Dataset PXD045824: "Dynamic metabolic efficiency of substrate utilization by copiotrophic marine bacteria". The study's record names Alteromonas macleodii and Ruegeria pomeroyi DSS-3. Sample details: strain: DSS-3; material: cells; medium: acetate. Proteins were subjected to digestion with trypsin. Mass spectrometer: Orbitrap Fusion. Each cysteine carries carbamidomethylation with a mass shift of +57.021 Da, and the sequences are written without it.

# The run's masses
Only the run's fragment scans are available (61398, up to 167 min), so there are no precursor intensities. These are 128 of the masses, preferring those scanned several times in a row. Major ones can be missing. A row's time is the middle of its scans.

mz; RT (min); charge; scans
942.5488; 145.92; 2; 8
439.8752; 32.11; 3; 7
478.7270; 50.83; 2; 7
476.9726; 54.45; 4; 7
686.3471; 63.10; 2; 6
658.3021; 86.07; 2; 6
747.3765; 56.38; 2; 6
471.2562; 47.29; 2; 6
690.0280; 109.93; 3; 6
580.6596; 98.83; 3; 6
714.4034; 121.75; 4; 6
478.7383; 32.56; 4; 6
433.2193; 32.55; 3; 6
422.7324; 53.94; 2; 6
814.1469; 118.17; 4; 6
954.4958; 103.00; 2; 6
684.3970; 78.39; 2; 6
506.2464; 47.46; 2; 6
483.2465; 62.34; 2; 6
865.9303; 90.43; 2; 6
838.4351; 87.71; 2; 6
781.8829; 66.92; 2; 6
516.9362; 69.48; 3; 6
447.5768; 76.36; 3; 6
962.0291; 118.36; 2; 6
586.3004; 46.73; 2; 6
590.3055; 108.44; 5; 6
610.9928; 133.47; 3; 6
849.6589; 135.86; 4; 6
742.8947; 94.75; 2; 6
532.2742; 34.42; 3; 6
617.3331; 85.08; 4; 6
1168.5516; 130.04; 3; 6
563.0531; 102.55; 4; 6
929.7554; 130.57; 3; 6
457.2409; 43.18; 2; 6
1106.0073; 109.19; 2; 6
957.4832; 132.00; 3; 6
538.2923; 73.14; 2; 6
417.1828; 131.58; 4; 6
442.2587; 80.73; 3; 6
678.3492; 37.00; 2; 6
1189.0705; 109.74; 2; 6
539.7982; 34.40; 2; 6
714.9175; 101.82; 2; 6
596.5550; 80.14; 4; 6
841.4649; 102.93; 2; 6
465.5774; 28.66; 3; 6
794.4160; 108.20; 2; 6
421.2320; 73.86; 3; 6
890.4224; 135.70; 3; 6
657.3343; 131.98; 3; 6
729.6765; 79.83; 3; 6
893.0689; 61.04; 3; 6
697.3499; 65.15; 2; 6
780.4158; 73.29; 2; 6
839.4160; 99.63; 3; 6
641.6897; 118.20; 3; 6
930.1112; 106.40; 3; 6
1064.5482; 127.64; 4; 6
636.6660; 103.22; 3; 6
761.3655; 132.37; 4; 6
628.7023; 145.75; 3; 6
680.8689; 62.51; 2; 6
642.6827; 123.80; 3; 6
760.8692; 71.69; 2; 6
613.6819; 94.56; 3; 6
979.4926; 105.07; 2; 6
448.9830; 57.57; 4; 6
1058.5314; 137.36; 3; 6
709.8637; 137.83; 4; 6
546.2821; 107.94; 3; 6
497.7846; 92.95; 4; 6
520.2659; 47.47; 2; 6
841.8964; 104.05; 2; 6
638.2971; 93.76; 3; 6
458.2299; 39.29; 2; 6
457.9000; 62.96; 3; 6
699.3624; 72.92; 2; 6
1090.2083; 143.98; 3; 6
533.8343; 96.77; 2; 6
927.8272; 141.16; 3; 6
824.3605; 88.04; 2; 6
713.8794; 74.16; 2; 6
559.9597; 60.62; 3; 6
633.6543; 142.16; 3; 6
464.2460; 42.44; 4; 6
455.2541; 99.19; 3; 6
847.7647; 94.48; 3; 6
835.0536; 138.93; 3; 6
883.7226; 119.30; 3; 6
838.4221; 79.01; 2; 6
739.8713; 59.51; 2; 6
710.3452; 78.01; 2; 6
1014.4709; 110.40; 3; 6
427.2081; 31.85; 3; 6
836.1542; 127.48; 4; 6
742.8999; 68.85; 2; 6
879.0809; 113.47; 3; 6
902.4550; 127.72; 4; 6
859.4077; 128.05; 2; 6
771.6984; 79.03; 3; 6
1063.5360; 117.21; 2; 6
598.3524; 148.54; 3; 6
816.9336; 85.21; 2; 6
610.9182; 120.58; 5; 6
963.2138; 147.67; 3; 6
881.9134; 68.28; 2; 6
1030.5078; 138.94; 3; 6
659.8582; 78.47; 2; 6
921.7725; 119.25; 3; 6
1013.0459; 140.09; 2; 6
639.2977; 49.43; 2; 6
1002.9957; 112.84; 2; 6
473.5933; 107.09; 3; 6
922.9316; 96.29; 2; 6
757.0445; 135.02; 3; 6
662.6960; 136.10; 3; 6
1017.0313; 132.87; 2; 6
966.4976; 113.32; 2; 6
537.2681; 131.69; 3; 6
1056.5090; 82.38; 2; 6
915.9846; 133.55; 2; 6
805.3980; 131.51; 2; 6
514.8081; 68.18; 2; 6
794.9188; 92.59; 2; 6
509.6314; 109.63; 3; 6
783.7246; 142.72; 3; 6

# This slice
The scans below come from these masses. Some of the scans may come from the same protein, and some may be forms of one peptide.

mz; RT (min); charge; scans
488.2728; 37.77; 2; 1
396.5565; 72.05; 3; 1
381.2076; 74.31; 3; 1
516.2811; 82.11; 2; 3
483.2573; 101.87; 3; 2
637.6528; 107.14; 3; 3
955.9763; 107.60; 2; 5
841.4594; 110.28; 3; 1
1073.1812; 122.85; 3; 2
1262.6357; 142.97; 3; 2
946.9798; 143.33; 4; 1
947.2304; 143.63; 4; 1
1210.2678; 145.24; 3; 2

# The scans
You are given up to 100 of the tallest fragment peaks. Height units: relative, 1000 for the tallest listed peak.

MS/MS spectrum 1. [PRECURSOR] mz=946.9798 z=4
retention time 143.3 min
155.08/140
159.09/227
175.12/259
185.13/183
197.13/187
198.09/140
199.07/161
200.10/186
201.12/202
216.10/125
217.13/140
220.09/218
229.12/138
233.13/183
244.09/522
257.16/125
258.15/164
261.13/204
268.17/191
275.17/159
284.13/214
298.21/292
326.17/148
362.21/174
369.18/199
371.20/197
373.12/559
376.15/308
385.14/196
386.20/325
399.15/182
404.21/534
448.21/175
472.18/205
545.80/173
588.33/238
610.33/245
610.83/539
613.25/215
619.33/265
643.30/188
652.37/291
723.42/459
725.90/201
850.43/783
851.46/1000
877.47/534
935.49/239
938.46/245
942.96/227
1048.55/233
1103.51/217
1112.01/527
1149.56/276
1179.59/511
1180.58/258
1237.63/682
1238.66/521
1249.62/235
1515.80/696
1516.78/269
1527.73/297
Annotated peaks: 275.17 [y2+ +QK], 404.21 [y3+ +E], 588.33 [y5+ +AL], 850.43 [y7+ +FD], 1179.59 [y10+ +DTL], 1112.01 [y20++], 371.20 [b3+ +RVD], 652.37 [b6+ +PLA], 723.42 [b7+ +A], 362.21 [b7++], 851.46 [b8+ +Q], 1237.63 [b12+], 619.33 [b12++], 257.16 [y2-H2O+], 258.15 [y2-NH3+], 386.20 [y3-H2O+], 1103.51 [y20-NH3++], 545.80 [b11-H2O++], 610.33 [b12-H2O++], 610.83 [b12-NH3++], 185.13 [LA internal], 200.10 [AQ internal], 201.12 [SI internal], 229.12 [ID internal], 373.12 [PCD internal], 472.18 [PCDV internal]
Call: RVDPLAAQLGSEIVLPCDVGDEASIDTLFDALEQK
Confidence: highly likely
Source protein: Enoyl-[acyl-carrier-protein] reductase [NADH] (fabI-2, Q5LRI6)

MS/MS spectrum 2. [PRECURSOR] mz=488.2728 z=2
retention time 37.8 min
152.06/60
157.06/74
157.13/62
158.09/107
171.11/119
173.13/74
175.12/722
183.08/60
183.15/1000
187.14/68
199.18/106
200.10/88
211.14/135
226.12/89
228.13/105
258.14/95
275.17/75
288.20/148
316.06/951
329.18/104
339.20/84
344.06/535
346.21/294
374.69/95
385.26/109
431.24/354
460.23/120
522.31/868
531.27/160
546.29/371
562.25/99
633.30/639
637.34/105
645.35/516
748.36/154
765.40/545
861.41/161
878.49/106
Annotated peaks: 175.12 [y1+ +R], 288.20 [y2+ +L], 385.26 [y3+ +P], 522.31 [y4+ +H], 637.34 [y5+ +D], 765.40 [y6+ +Q], 878.49 [y7+ +I], 211.14 [b2+ +PI], 339.20 [b3+ +Q], 158.09 [y1-NH3+], 431.24 [y7-NH3++], 183.15 [a2+]
Call: PIQDHPLR
Confidence: almost certain
Source protein: DUF3422 domain-containing protein (SPO2818, Q5LPN0)

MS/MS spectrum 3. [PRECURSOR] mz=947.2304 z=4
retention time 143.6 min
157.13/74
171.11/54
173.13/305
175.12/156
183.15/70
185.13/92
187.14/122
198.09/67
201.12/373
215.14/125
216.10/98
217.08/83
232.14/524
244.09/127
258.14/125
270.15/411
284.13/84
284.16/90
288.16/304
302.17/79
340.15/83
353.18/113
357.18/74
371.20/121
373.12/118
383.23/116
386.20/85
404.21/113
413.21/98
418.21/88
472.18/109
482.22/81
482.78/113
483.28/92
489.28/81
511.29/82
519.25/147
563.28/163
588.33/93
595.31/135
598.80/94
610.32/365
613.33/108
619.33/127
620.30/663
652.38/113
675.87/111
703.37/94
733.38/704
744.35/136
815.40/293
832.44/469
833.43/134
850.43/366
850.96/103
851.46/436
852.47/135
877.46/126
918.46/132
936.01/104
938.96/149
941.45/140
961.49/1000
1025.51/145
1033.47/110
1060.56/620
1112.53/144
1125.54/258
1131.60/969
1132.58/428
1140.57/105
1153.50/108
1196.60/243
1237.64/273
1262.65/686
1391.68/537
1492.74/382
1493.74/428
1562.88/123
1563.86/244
Annotated peaks: 404.21 [y3+ +EQK], 588.33 [y5+ +AL], 703.37 [y6+ +D], 850.43 [y7+ +F], 652.38 [b6+], 482.78 [b9++ +AQL], 511.29 [b10++ +G], 1237.64 [b12+ +SE], 619.33 [b12++], 675.87 [b13++ +I], 1562.88 [b15+ +VL], 258.14 [y2-NH3+], 386.20 [y3-H2O+], 610.32 [b12-H2O++]
Call: RVDPLAAQLGSEIVLPCDVGDEASIDTLFDALEQK as its M+1 isotope
Confidence: highly likely
Source protein: Enoyl-[acyl-carrier-protein] reductase [NADH] (fabI-2, Q5LRI6)

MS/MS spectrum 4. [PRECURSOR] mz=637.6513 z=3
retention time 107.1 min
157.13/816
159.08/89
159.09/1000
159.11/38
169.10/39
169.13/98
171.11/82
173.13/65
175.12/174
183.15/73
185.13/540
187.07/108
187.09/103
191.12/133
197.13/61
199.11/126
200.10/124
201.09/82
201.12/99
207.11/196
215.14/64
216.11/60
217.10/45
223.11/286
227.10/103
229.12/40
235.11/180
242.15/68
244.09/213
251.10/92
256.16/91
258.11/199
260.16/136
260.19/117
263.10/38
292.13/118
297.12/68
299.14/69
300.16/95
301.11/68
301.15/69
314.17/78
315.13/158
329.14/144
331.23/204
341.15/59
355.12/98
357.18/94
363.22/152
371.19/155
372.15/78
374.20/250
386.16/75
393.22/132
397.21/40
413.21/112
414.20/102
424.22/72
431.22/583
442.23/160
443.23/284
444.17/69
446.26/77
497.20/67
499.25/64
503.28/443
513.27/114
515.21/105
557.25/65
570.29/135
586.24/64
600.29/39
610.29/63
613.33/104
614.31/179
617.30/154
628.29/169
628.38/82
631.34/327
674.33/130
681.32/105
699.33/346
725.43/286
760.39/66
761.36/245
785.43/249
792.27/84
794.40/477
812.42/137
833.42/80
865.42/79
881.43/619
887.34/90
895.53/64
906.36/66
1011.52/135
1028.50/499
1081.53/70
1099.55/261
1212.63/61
Annotated peaks: 260.19 [y2+ +LK], 331.23 [y3+ +A], 446.26 [y4+ +D], 503.28 [y5+ +G], 631.34 [y6+ +Q], 794.40 [y7+ +Y], 881.43 [y8+ +S], 1028.50 [y9+ +F], 1099.55 [y10+ +A], 1212.63 [y11+ +L], 185.13 [b2+ +AL], 256.16 [b3+ +A], 371.19 [b4+ +D], 442.23 [b5+ +A], 499.25 [b6+ +G], 570.29 [b7+ +A], 699.33 [b8+ +E], 812.42 [b9+ +L], 613.33 [y6-H2O+], 614.31 [y6-NH3+], 1081.53 [y10-H2O+], 424.22 [b5-H2O+], 681.32 [b8-H2O+], 157.13 [a2+], 200.10 [AGA internal], 258.11 [ADA internal], 300.16 [LAD internal], 301.11 [QGD internal], 314.17 [AEL internal], 315.13 [ADAG internal], 329.14 [AGAE internal], 357.18 [GDAL internal], 372.15 [QGDA internal]
Call: ALADAGAELAFSYQGDALK
Confidence: almost certain
Source protein: Enoyl-[acyl-carrier-protein] reductase [NADH] (fabI-2, Q5LRI6)

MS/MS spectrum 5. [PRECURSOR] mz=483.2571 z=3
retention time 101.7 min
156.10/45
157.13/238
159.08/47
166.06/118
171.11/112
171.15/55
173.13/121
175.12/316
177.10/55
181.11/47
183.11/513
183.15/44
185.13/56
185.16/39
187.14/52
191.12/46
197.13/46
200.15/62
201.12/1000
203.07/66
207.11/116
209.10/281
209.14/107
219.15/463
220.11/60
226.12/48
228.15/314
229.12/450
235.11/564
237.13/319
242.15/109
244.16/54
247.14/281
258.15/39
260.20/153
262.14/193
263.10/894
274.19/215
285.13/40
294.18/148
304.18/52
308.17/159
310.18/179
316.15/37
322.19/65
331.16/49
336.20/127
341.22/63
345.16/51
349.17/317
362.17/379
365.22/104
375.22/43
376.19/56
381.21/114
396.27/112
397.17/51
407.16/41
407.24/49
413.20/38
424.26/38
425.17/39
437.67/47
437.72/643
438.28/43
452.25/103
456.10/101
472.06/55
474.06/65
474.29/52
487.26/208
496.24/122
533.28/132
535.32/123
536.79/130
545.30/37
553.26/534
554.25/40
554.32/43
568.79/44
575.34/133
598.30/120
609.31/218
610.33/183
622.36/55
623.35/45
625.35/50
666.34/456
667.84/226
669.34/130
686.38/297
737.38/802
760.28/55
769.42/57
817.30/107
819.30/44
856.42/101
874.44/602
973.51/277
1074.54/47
Annotated peaks: 262.14 [y2+ +DK], 349.17 [y3+ +S], 496.24 [y4+ +F], 553.26 [y5+ +G], 666.34 [y6+ +I], 737.38 [y7+ +A], 874.44 [y8+ +H], 437.72 [y8++], 973.51 [y9+ +V], 487.26 [y9++], 536.79 [y10++ +V], 610.33 [y11++ +F], 667.84 [y12++ +D], 229.12 [b2+ +LD], 376.19 [b3+ +F], 331.16 [y3-H2O+], 856.42 [y8-H2O+], 201.12 [a2+], 242.15 [AIG internal], 308.17 [VHA internal], 322.19 [HAI internal], 336.20 [VVH internal], 362.17 [DFV internal], 407.16 [GFSD internal], 407.24 [VVHA internal]
Call: LDFVVHAIGFSDK
Confidence: almost certain
Source protein: Enoyl-[acyl-carrier-protein] reductase [NADH] (fabI-2, Q5LRI6)

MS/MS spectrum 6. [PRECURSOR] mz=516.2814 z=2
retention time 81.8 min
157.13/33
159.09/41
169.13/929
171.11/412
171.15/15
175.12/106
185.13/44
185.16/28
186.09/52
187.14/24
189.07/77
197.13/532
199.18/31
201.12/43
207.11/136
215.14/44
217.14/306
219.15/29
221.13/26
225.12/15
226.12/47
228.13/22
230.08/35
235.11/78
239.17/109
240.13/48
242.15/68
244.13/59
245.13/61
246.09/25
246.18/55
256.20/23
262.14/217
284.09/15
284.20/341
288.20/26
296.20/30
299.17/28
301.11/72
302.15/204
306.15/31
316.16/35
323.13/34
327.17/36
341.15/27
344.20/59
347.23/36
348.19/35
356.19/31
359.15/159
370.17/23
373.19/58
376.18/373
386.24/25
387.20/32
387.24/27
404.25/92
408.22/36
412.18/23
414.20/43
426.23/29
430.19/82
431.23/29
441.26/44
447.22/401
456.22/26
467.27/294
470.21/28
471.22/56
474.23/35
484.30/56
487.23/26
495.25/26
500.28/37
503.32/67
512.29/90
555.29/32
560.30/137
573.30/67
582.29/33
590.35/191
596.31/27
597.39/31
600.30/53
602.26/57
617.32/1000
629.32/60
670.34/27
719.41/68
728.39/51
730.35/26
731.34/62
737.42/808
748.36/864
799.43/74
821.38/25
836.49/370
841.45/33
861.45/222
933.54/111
Annotated peaks: 262.14 [y2+ +DK], 376.18 [y3+ +N], 447.22 [y4+ +A], 560.30 [y5+ +L], 617.32 [y6+ +G], 748.36 [y7+ +M], 861.45 [y8+ +I], 431.23 [y8++], 171.11 [b2+ +GL], 284.20 [b3+ +I], 244.13 [y2-H2O+], 359.15 [y3-NH3+], 430.19 [y4-NH3+], 600.30 [y6-NH3+], 730.35 [y7-H2O+], 731.34 [y7-NH3+], 256.20 [a3+], 242.15 [GLA internal], 299.17 [LAN internal], 301.11 [AND internal], 302.15 [IMG internal], 356.19 [GLAN internal], 373.19 [MGLA internal], 414.20 [LAND internal]
Call: GLIMGLANDK
Confidence: almost certain
Source protein: Enoyl-[acyl-carrier-protein] reductase [NADH] (fabI-2, Q5LRI6)
Probably co-isolated: VPVFSVGTVK (2+), giving 197.13 [b2+], 246.18 [y2+], 296.20 [b3+], 347.23 [y3+], 404.25 [y4+], 503.32 [y5+], 590.35 [y6+], 737.42 [y7+], 836.49 [y8+], 933.54 [y9+]

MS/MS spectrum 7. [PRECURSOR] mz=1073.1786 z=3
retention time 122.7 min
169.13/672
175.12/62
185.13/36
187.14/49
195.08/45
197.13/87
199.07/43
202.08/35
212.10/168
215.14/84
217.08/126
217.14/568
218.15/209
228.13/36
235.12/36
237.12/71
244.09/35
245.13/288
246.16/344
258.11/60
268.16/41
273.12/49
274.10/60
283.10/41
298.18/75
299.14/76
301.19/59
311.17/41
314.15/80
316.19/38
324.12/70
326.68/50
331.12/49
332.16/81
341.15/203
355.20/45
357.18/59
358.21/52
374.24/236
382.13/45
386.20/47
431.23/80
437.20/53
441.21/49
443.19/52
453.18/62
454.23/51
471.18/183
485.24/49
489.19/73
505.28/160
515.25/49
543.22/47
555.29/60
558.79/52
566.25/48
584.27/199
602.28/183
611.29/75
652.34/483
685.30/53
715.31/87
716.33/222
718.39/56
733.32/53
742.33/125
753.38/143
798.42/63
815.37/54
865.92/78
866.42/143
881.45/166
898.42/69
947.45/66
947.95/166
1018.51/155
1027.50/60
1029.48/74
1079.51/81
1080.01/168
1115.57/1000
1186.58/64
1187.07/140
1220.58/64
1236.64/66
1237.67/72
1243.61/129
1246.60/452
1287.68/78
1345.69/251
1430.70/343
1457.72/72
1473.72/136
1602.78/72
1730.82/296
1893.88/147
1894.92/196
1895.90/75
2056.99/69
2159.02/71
Annotated peaks: 218.15 [y2+ +AK], 374.24 [y4+ +GV], 505.28 [y5+ +M], 718.39 [y7+ +NV], 881.45 [y8+ +Y], 1018.51 [y9+ +H], 1115.57 [y10+ +P], 1246.60 [y11+ +M], 1345.69 [y12+ +V], 1473.72 [y13+ +Q], 1602.78 [y14+ +E], 1730.82 [y16+ +GA], 865.92 [y16++], 1893.88 [y17+ +Y], 2056.99 [y18+ +Y], 1079.51 [y19++ +T], 1186.58 [y21++ +TL], 245.13 [b2+ +LM], 332.16 [b3+ +S], 733.32 [b8+], 947.45 [b10+ +IT], 314.15 [b3-H2O+], 443.19 [b4-H2O+], 715.31 [b8-H2O+], 217.14 [a2+], 228.13 [GVA internal], 244.09 [EGG internal], 258.11 [GAE internal], 273.12 [GGSA internal], 274.10 [SEG internal], 298.18 [TLT-H2O internal], 316.19 [TLT internal], 357.18 [EQV internal], 611.29 [PHYNV internal], 742.33 [PHYNVM internal], 866.42 [y16++ isotope], 1080.01 [y19++ isotope], 1187.07 [y21++ isotope]
Call: LMSEGGSAITLTYYGAEQVMPHYNVMGVAK
Confidence: almost certain
Source protein: Enoyl-[acyl-carrier-protein] reductase [NADH] (fabI-2, Q5LRI6)

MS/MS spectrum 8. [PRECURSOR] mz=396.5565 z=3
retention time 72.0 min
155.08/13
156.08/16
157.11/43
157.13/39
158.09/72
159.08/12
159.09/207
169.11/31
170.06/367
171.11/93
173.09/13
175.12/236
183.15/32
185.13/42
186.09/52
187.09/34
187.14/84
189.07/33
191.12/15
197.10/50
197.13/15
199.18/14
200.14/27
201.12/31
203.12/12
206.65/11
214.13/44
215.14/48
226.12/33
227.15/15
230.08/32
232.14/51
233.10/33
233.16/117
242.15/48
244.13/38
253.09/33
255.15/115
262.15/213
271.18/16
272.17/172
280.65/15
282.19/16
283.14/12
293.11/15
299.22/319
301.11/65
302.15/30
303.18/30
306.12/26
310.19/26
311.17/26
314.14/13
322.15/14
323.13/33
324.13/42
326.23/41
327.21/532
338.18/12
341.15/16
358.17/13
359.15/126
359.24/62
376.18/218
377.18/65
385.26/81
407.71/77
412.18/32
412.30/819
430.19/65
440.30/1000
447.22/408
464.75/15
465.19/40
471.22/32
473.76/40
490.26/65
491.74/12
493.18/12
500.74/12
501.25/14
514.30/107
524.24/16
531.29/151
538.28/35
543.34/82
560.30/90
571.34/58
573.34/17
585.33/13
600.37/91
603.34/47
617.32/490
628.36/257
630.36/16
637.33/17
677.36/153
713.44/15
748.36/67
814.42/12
Compared with scan 6, the neutral mass is about 156.10 Da heavier. Shared peaks include scan 6's y3+, y4+, y5+, y6+ and y7+. Moved by the same mass: that scan's b2+ to 327.21 (b3+ here), b3+ to 440.30 (b4+ here).
Annotated peaks: 376.18 [y3+ +NDK], 447.22 [y4+ +A], 560.30 [y5+ +L], 280.65 [y5++], 617.32 [y6+ +G], 748.36 [y7+ +M], 214.13 [b2+ +RG], 327.21 [b3+ +L], 440.30 [b4+ +I], 571.34 [b5+ +M], 628.36 [b6+ +G], 244.13 [y2-H2O+], 358.17 [y3-H2O+], 359.15 [y3-NH3+], 430.19 [y4-NH3+], 197.10 [b2-NH3+], 310.19 [b3-NH3+], 299.22 [a3+], 412.30 [a4+], 543.34 [a5+], 157.13 [LA-CO internal], 158.09 [AN-CO internal], 171.11 [GL internal], 185.13 [LA internal], 186.09 [AN internal], 189.07 [MG internal], 230.08 [ND internal], 242.15 [GLA internal], 301.11 [AND internal], 302.15 [IMG internal]
Call: RGLIMGLANDK
Confidence: almost certain
Source protein: Enoyl-[acyl-carrier-protein] reductase [NADH] (fabI-2, Q5LRI6)
Probably co-isolated: WADHYELPR (3+), giving 175.12 [y1+], 272.17 [y2+], 385.26 [y3+], 514.30 [y4+], 677.36 [y5+], 814.42 [y6+]

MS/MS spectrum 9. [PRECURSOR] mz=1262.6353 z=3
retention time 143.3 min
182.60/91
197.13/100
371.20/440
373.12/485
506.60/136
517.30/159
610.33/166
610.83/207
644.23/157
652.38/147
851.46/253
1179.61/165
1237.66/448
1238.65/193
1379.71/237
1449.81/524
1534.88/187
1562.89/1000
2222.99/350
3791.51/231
Annotated peaks: 517.30 [y4+], 1179.61 [y10+], 1379.71 [y12+ +SI], 2222.99 [y20+], 371.20 [b3+ +RVD], 652.38 [b6+ +PLA], 851.46 [b8+ +AQ], 1237.66 [b12+], 1449.81 [b14+ +IV], 1562.89 [b15+ +L], 610.33 [b12-H2O++], 610.83 [b12-NH3++], 373.12 [PCD internal], 644.23 [PCDVGD internal]
Call: RVDPLAAQLGSEIVLPCDVGDEASIDTLFDALEQK as its M+1 isotope
Confidence: highly likely
Source protein: Enoyl-[acyl-carrier-protein] reductase [NADH] (fabI-2, Q5LRI6)

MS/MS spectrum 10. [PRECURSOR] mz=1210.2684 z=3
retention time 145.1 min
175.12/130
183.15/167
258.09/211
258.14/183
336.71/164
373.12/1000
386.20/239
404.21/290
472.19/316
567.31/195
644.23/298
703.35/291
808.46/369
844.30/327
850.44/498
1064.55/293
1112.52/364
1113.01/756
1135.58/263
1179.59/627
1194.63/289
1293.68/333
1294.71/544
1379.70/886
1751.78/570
Compared with scan 1, this peptide measures about 156.11 Da lighter. The peaks in common include scan 1's y3+, y7+ and y10+. Shifted by that mass: scan 1's b7+ to 567.31 (b6+ here).
Annotated peaks: 404.21 [y3+ +EQK], 703.35 [y6+ +DAL], 850.44 [y7+ +F], 1064.55 [y9+ +TL], 1179.59 [y10+ +D], 1379.70 [y12+ +SI], 567.31 [b6+], 808.46 [b8+ +QL], 1194.63 [b12+], 1293.68 [b13+ +V], 258.14 [y2-NH3+], 386.20 [y3-H2O+], 258.09 [PC internal], 373.12 [PCD internal], 472.19 [PCDV internal], 644.23 [PCDVGD internal]
Call: VDPLAAQLGSEIVLPCDVGDEASIDTLFDALEQK
Confidence: highly likely
Source protein: Enoyl-[acyl-carrier-protein] reductase [NADH] (fabI-2, Q5LRI6)

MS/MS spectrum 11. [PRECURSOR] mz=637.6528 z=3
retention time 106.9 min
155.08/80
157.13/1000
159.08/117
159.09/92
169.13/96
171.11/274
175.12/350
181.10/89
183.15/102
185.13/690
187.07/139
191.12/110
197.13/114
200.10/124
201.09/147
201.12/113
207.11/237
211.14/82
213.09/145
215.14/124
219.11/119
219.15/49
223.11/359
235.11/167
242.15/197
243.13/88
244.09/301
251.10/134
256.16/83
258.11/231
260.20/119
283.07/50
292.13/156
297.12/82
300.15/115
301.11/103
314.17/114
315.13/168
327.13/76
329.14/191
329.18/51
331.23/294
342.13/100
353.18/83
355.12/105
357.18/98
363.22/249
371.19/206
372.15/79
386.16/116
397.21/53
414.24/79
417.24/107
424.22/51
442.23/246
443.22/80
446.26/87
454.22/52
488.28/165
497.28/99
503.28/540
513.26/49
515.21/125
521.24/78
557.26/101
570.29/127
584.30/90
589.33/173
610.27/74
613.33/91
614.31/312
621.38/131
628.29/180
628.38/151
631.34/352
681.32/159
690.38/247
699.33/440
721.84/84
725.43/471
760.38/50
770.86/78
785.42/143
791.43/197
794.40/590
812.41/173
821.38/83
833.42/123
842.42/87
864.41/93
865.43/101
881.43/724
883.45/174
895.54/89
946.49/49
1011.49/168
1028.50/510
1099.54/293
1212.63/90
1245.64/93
The same precursor as scan 4 and at about the same time. Recurring here: scan 4's y4+, y5+, y6+, y7+, y8+, y9+, y10+ and y11+.
Annotated peaks: 260.20 [y2+ +LK], 331.23 [y3+ +A], 446.26 [y4+ +D], 503.28 [y5+ +G], 631.34 [y6+ +Q], 794.40 [y7+ +Y], 881.43 [y8+ +S], 1028.50 [y9+ +F], 1099.54 [y10+ +A], 1212.63 [y11+ +L], 185.13 [b2+ +AL], 256.16 [b3+ +A], 371.19 [b4+ +D], 442.23 [b5+ +A], 570.29 [b7+ +GA], 699.33 [b8+ +E], 812.41 [b9+ +L], 883.45 [b10+ +A], 613.33 [y6-H2O+], 614.31 [y6-NH3+], 864.41 [y8-NH3+], 353.18 [b4-H2O+], 424.22 [b5-H2O+], 681.32 [b8-H2O+], 157.13 [a2+], 414.24 [a5+], 159.08 [AD-CO internal], 187.07 [AD internal], 191.12 [AF-CO internal], 200.10 [AGA internal], 201.09 [AE internal], 207.11 [FS-CO internal], 215.14 [EL-CO internal], 219.11 [AF internal], 223.11 [SY-CO internal], 235.11 [FS internal], 243.13 [EL internal], 244.09 [DAG internal], 251.10 [SY internal], 258.11 [ADA internal], 292.13 [YQ internal], 300.15 [LAD internal], 301.11 [QGD internal], 314.17 [AEL internal], 315.13 [ADAG internal], 329.14 [AGAE internal], 357.18 [GDAL internal], 372.15 [QGDA internal]
Call: ALADAGAELAFSYQGDALK
Confidence: almost certain
Source protein: Enoyl-[acyl-carrier-protein] reductase [NADH] (fabI-2, Q5LRI6)

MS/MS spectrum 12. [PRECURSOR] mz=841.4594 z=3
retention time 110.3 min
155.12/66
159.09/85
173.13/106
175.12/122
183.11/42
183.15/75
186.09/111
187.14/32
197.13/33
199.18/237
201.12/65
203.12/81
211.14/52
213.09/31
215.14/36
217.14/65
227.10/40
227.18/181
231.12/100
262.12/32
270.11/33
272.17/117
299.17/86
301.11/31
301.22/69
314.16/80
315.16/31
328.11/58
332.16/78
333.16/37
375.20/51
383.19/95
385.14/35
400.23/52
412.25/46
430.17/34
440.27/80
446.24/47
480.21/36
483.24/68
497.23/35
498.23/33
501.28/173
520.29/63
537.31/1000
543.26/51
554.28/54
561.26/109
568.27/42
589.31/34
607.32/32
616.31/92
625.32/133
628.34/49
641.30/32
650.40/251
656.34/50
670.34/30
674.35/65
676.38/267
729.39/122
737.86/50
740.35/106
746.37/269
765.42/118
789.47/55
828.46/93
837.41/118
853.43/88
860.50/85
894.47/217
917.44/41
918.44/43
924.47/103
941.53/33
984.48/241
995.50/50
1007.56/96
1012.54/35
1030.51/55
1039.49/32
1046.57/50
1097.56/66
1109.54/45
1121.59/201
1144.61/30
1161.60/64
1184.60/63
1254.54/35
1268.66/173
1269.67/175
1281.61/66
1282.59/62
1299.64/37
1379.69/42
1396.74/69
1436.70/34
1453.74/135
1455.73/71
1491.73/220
Annotated peaks: nothing assigned
Call: no peptide assigned
Several fragments fit a peptide of similar m/z: ILGQFNLEDIPPAPR (2+), giving 175.12 [y1+], 227.18 [b2+], 272.17 [y2+], 412.25 [b4+], 537.31 [y5+], 650.40 [y6+], 765.42 [y7+], 894.47 [y8+], 1007.56 [y9+], 1121.59 [y10+], 1268.66 [y11+], 1453.74 [y13+]

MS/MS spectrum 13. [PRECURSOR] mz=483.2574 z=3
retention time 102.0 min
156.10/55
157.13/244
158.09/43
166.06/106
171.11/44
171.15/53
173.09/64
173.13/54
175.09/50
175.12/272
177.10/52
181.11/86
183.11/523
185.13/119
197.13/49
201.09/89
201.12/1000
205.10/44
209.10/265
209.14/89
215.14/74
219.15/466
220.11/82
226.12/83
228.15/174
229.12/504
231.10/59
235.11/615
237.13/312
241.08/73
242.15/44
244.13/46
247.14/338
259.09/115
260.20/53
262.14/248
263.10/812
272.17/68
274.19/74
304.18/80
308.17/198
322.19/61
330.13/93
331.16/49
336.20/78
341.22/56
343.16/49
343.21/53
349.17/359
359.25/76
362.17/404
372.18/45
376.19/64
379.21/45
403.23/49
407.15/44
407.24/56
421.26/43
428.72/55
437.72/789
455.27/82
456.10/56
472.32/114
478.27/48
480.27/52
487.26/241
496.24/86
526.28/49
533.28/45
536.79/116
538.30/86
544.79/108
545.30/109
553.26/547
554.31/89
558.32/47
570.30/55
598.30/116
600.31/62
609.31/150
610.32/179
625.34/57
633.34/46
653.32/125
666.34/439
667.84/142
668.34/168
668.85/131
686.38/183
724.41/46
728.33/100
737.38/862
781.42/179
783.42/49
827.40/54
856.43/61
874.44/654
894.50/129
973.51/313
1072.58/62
Same precursor as scan 5 and at about the same time. Recurring here: scan 5's y7+, y8+, y8++, y9+, y9++, y10++, y11++ and y12++.
Annotated peaks: 262.14 [y2+ +DK], 349.17 [y3+ +S], 175.09 [y3++], 496.24 [y4+ +F], 553.26 [y5+ +G], 666.34 [y6+ +I], 737.38 [y7+ +A], 874.44 [y8+ +H], 437.72 [y8++], 973.51 [y9+ +V], 487.26 [y9++], 1072.58 [y10+ +V], 536.79 [y10++], 610.32 [y11++ +F], 667.84 [y12++ +D], 229.12 [b2+ +LD], 376.19 [b3+ +F], 244.13 [y2-H2O+], 331.16 [y3-H2O+], 856.43 [y8-H2O+], 428.72 [y8-H2O++], 201.12 [a2+], 171.11 [IG internal], 177.10 [GF-CO internal], 181.11 [HA-CO internal], 205.10 [GF internal], 209.10 [HA internal], 209.14 [VH-CO internal], 219.15 [FV-CO internal], 235.11 [FS internal], 237.13 [VH internal], 242.15 [AIG internal], 247.14 [FV internal], 263.10 [DF internal], 308.17 [VHA internal], 322.19 [HAI internal], 336.20 [VVH internal], 362.17 [DFV internal], 379.21 [HAIG internal], 407.15 [GFSD internal], 407.24 [VVHA internal], 421.26 [VHAI internal], 668.34 [y12++ isotope]
Call: LDFVVHAIGFSDK
Confidence: almost certain
Source protein: Enoyl-[acyl-carrier-protein] reductase [NADH] (fabI-2, Q5LRI6)
Probably co-isolated: LAEEIIKDYLSR (3+), giving 175.12 [y1+], 185.13 [b2+], 538.30 [y4+], 653.32 [y5+], 781.42 [y6+], 894.50 [y7+]

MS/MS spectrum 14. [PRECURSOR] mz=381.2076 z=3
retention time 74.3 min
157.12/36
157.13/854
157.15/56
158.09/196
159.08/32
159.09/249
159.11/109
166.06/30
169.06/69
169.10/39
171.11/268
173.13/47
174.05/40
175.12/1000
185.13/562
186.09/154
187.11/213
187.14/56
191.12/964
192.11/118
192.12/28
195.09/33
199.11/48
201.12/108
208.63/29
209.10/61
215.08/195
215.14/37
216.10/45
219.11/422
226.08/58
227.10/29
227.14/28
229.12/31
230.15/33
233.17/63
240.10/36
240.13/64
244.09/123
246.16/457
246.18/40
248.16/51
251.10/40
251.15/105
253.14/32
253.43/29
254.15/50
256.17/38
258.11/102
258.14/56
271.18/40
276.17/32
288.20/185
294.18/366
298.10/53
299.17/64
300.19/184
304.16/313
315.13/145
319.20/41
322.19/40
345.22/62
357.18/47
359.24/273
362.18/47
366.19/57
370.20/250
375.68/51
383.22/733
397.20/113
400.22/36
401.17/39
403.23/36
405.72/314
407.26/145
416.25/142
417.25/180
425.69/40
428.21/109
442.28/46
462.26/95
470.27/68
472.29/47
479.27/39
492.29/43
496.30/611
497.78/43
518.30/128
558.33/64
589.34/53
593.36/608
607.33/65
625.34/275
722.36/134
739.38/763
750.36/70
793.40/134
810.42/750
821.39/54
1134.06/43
Annotated peaks: 175.12 [y1+ +R], 246.16 [y2+ +A], 383.22 [y3+ +H], 192.11 [y3++], 496.30 [y4+ +L], 625.34 [y5+ +E], 739.38 [y6+ +N], 370.20 [y6++], 810.42 [y7+ +A], 405.72 [y7++], 462.26 [y8++ +L], 497.78 [y9++ +A], 219.11 [b2+ +FA], 403.23 [b4+ +LA], 158.09 [y1-NH3+], 366.19 [y3-NH3+], 479.27 [y4-NH3+], 607.33 [y5-H2O+], 304.16 [y5-H2O++], 722.36 [y6-NH3+], 793.40 [y7-NH3+], 397.20 [y7-NH3++], 191.12 [a2+], 157.13 [AL-CO internal], 185.13 [AL internal], 186.09 [AN internal], 209.10 [HA internal], 216.10 [NE-CO internal], 226.08 [NE-H2O internal], 244.09 [NE internal], 251.15 [LH internal], 256.17 [ALA internal], 299.17 [LAN internal], 315.13 [ANE internal], 322.19 [LHA internal], 428.21 [LANE internal]
Call: FALANELHAR
Confidence: almost certain
Source protein: DUF3422 domain-containing protein (SPO2818, Q5LPN0)

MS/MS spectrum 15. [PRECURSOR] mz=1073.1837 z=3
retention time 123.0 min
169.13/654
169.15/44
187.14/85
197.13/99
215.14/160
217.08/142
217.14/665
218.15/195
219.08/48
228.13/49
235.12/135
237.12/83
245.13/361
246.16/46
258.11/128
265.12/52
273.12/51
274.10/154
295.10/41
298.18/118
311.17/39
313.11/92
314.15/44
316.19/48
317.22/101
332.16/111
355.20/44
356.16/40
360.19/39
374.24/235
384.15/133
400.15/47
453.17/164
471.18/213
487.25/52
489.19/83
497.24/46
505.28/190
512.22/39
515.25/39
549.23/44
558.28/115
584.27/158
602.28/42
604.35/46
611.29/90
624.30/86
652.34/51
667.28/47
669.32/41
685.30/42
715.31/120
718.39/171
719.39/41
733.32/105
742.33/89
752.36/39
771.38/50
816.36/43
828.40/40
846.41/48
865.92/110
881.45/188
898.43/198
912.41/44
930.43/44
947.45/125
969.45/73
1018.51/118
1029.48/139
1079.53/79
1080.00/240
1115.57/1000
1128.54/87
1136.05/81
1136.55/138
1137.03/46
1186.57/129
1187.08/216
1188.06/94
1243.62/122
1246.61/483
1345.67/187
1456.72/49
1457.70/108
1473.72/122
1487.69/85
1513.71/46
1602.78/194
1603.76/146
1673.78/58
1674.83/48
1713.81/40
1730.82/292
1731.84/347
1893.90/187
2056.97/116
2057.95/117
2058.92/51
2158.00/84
Same precursor as scan 7 and at about the same time. Recurring here: scan 7's y13+, y14+, y16+, y16++, y17+, y18+, y19++ and y21++.
Annotated peaks: 218.15 [y2+ +AK], 317.22 [y3+ +V], 374.24 [y4+ +G], 505.28 [y5+ +M], 604.35 [y6+ +V], 718.39 [y7+ +N], 881.45 [y8+ +Y], 1018.51 [y9+ +H], 1115.57 [y10+ +P], 558.28 [y10++], 1246.61 [y11+ +M], 1345.67 [y12+ +V], 1473.72 [y13+ +Q], 1602.78 [y14+ +E], 1673.78 [y15+ +A], 1730.82 [y16+ +G], 865.92 [y16++], 1893.90 [y17+ +Y], 2056.97 [y18+ +Y], 2158.00 [y19+ +T], 1079.53 [y19++], 1136.05 [y20++ +L], 1186.57 [y21++ +T], 245.13 [b2+ +LM], 332.16 [b3+ +S], 733.32 [b8+], 846.41 [b9+ +I], 947.45 [b10+ +T], 1487.69 [b14+], 1456.72 [y13-NH3+], 1713.81 [y16-NH3+], 314.15 [b3-H2O+], 715.31 [b8-H2O+], 828.40 [b9-H2O+], 217.14 [a2+], 187.14 [IT-CO internal], 197.13 [IT-H2O internal], 215.14 [IT internal], 217.08 [SE internal], 219.08 [MS internal], 228.13 [QV internal], 235.12 [PH internal], 237.12 [TY-CO internal], 258.11 [EQ internal], 265.12 [TY internal], 273.12 [GGSA internal], 274.10 [SEG internal], 298.18 [TLT-H2O internal], 316.19 [TLT internal], 512.22 [PHYN internal], 611.29 [PHYNV internal], 742.33 [PHYNVM internal], 1136.55 [y20++ isotope], 1187.08 [y21++ isotope]
Call: LMSEGGSAITLTYYGAEQVMPHYNVMGVAK
Confidence: almost certain
Source protein: Enoyl-[acyl-carrier-protein] reductase [NADH] (fabI-2, Q5LRI6)

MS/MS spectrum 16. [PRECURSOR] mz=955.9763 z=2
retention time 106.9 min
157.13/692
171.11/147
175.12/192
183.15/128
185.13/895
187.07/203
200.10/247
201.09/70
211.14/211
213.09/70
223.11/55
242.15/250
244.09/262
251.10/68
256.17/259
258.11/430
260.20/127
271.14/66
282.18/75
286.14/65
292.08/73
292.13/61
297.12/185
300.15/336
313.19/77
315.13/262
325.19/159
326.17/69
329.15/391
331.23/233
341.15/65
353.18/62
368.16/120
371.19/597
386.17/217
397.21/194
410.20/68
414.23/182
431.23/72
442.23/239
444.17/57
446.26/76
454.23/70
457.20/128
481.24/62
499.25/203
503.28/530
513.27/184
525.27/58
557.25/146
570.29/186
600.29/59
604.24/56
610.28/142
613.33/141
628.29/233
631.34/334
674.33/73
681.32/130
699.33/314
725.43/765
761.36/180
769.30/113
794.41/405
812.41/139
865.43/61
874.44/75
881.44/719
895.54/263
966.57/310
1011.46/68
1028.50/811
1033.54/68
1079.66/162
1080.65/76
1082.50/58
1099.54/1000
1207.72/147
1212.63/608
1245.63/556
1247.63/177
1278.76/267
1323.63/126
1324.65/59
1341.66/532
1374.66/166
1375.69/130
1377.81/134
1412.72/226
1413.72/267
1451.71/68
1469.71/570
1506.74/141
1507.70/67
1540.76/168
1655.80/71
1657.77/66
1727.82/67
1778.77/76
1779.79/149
Same neutral mass as scan 11, at another charge and at about the same time. The peaks in common include that scan's y4+, y5+, y6+, y7+, y8+, y9+, y10+ and y11+.
Annotated peaks: 260.20 [y2+ +LK], 331.23 [y3+ +A], 446.26 [y4+ +D], 503.28 [y5+ +G], 631.34 [y6+ +Q], 794.41 [y7+ +Y], 881.44 [y8+ +S], 1028.50 [y9+ +F], 1099.54 [y10+ +A], 1212.63 [y11+ +L], 1341.66 [y12+ +E], 1412.72 [y13+ +A], 1469.71 [y14+ +G], 1540.76 [y15+ +A], 1655.80 [y16+ +D], 185.13 [b2+ +AL], 256.17 [b3+ +A], 371.19 [b4+ +D], 442.23 [b5+ +A], 499.25 [b6+ +G], 570.29 [b7+ +A], 699.33 [b8+ +E], 812.41 [b9+ +L], 613.33 [y6-H2O+], 1011.46 [y9-NH3+], 1324.65 [y12-NH3+], 1451.71 [y14-H2O+], 353.18 [b4-H2O+], 481.24 [b6-H2O+], 681.32 [b8-H2O+], 865.43 [b10-H2O+], 157.13 [a2+], 414.23 [a5+], 187.07 [AD internal], 200.10 [AGA internal], 201.09 [AE internal], 223.11 [SY-CO internal], 244.09 [DAG internal], 251.10 [SY internal], 258.11 [ADA internal], 292.13 [YQ internal], 300.15 [LAD internal], 315.13 [ADAG internal], 329.15 [AGAE internal], 1413.72 [y13+ isotope]
Call: ALADAGAELAFSYQGDALK
Confidence: almost certain
Source protein: Enoyl-[acyl-carrier-protein] reductase [NADH] (fabI-2, Q5LRI6)

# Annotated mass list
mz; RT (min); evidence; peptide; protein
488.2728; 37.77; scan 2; PIQDHPLR; DUF3422 domain-containing protein (Q5LPN0)
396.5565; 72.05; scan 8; RGLIMGLANDK; fabI-2
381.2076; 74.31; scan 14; FALANELHAR; DUF3422 domain-containing protein (Q5LPN0)
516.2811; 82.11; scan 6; GLIMGLANDK; fabI-2
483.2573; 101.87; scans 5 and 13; LDFVVHAIGFSDK; fabI-2
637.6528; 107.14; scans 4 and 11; ALADAGAELAFSYQGDALK; fabI-2
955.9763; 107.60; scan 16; ALADAGAELAFSYQGDALK; fabI-2
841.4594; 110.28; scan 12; unknown; -
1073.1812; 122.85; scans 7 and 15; LMSEGGSAITLTYYGAEQVMPHYNVMGVAK; fabI-2
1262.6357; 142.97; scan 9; RVDPLAAQLGSEIVLPCDVGDEASIDTLFDALEQK as its M+1 isotope; fabI-2
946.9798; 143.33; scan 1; RVDPLAAQLGSEIVLPCDVGDEASIDTLFDALEQK; fabI-2
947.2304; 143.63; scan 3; RVDPLAAQLGSEIVLPCDVGDEASIDTLFDALEQK as its M+1 isotope; fabI-2
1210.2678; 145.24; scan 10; VDPLAAQLGSEIVLPCDVGDEASIDTLFDALEQK; fabI-2

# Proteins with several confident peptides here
- Scans 1, 3, 4, 5, 6, 7, 8, 9, 10, 11, 13, 15 and 16: 7 peptides of Enoyl-[acyl-carrier-protein] reductase [NADH] (fabI-2, Q5LRI6). These scans cover residues 10-20, 29-47, 49-83, 87-99 and 135-164 of its 268 residues.
- Scans 2 and 14: 2 peptides of DUF3422 domain-containing protein (SPO2818, Q5LPN0). These scans cover residues 3-20 of its 426 residues.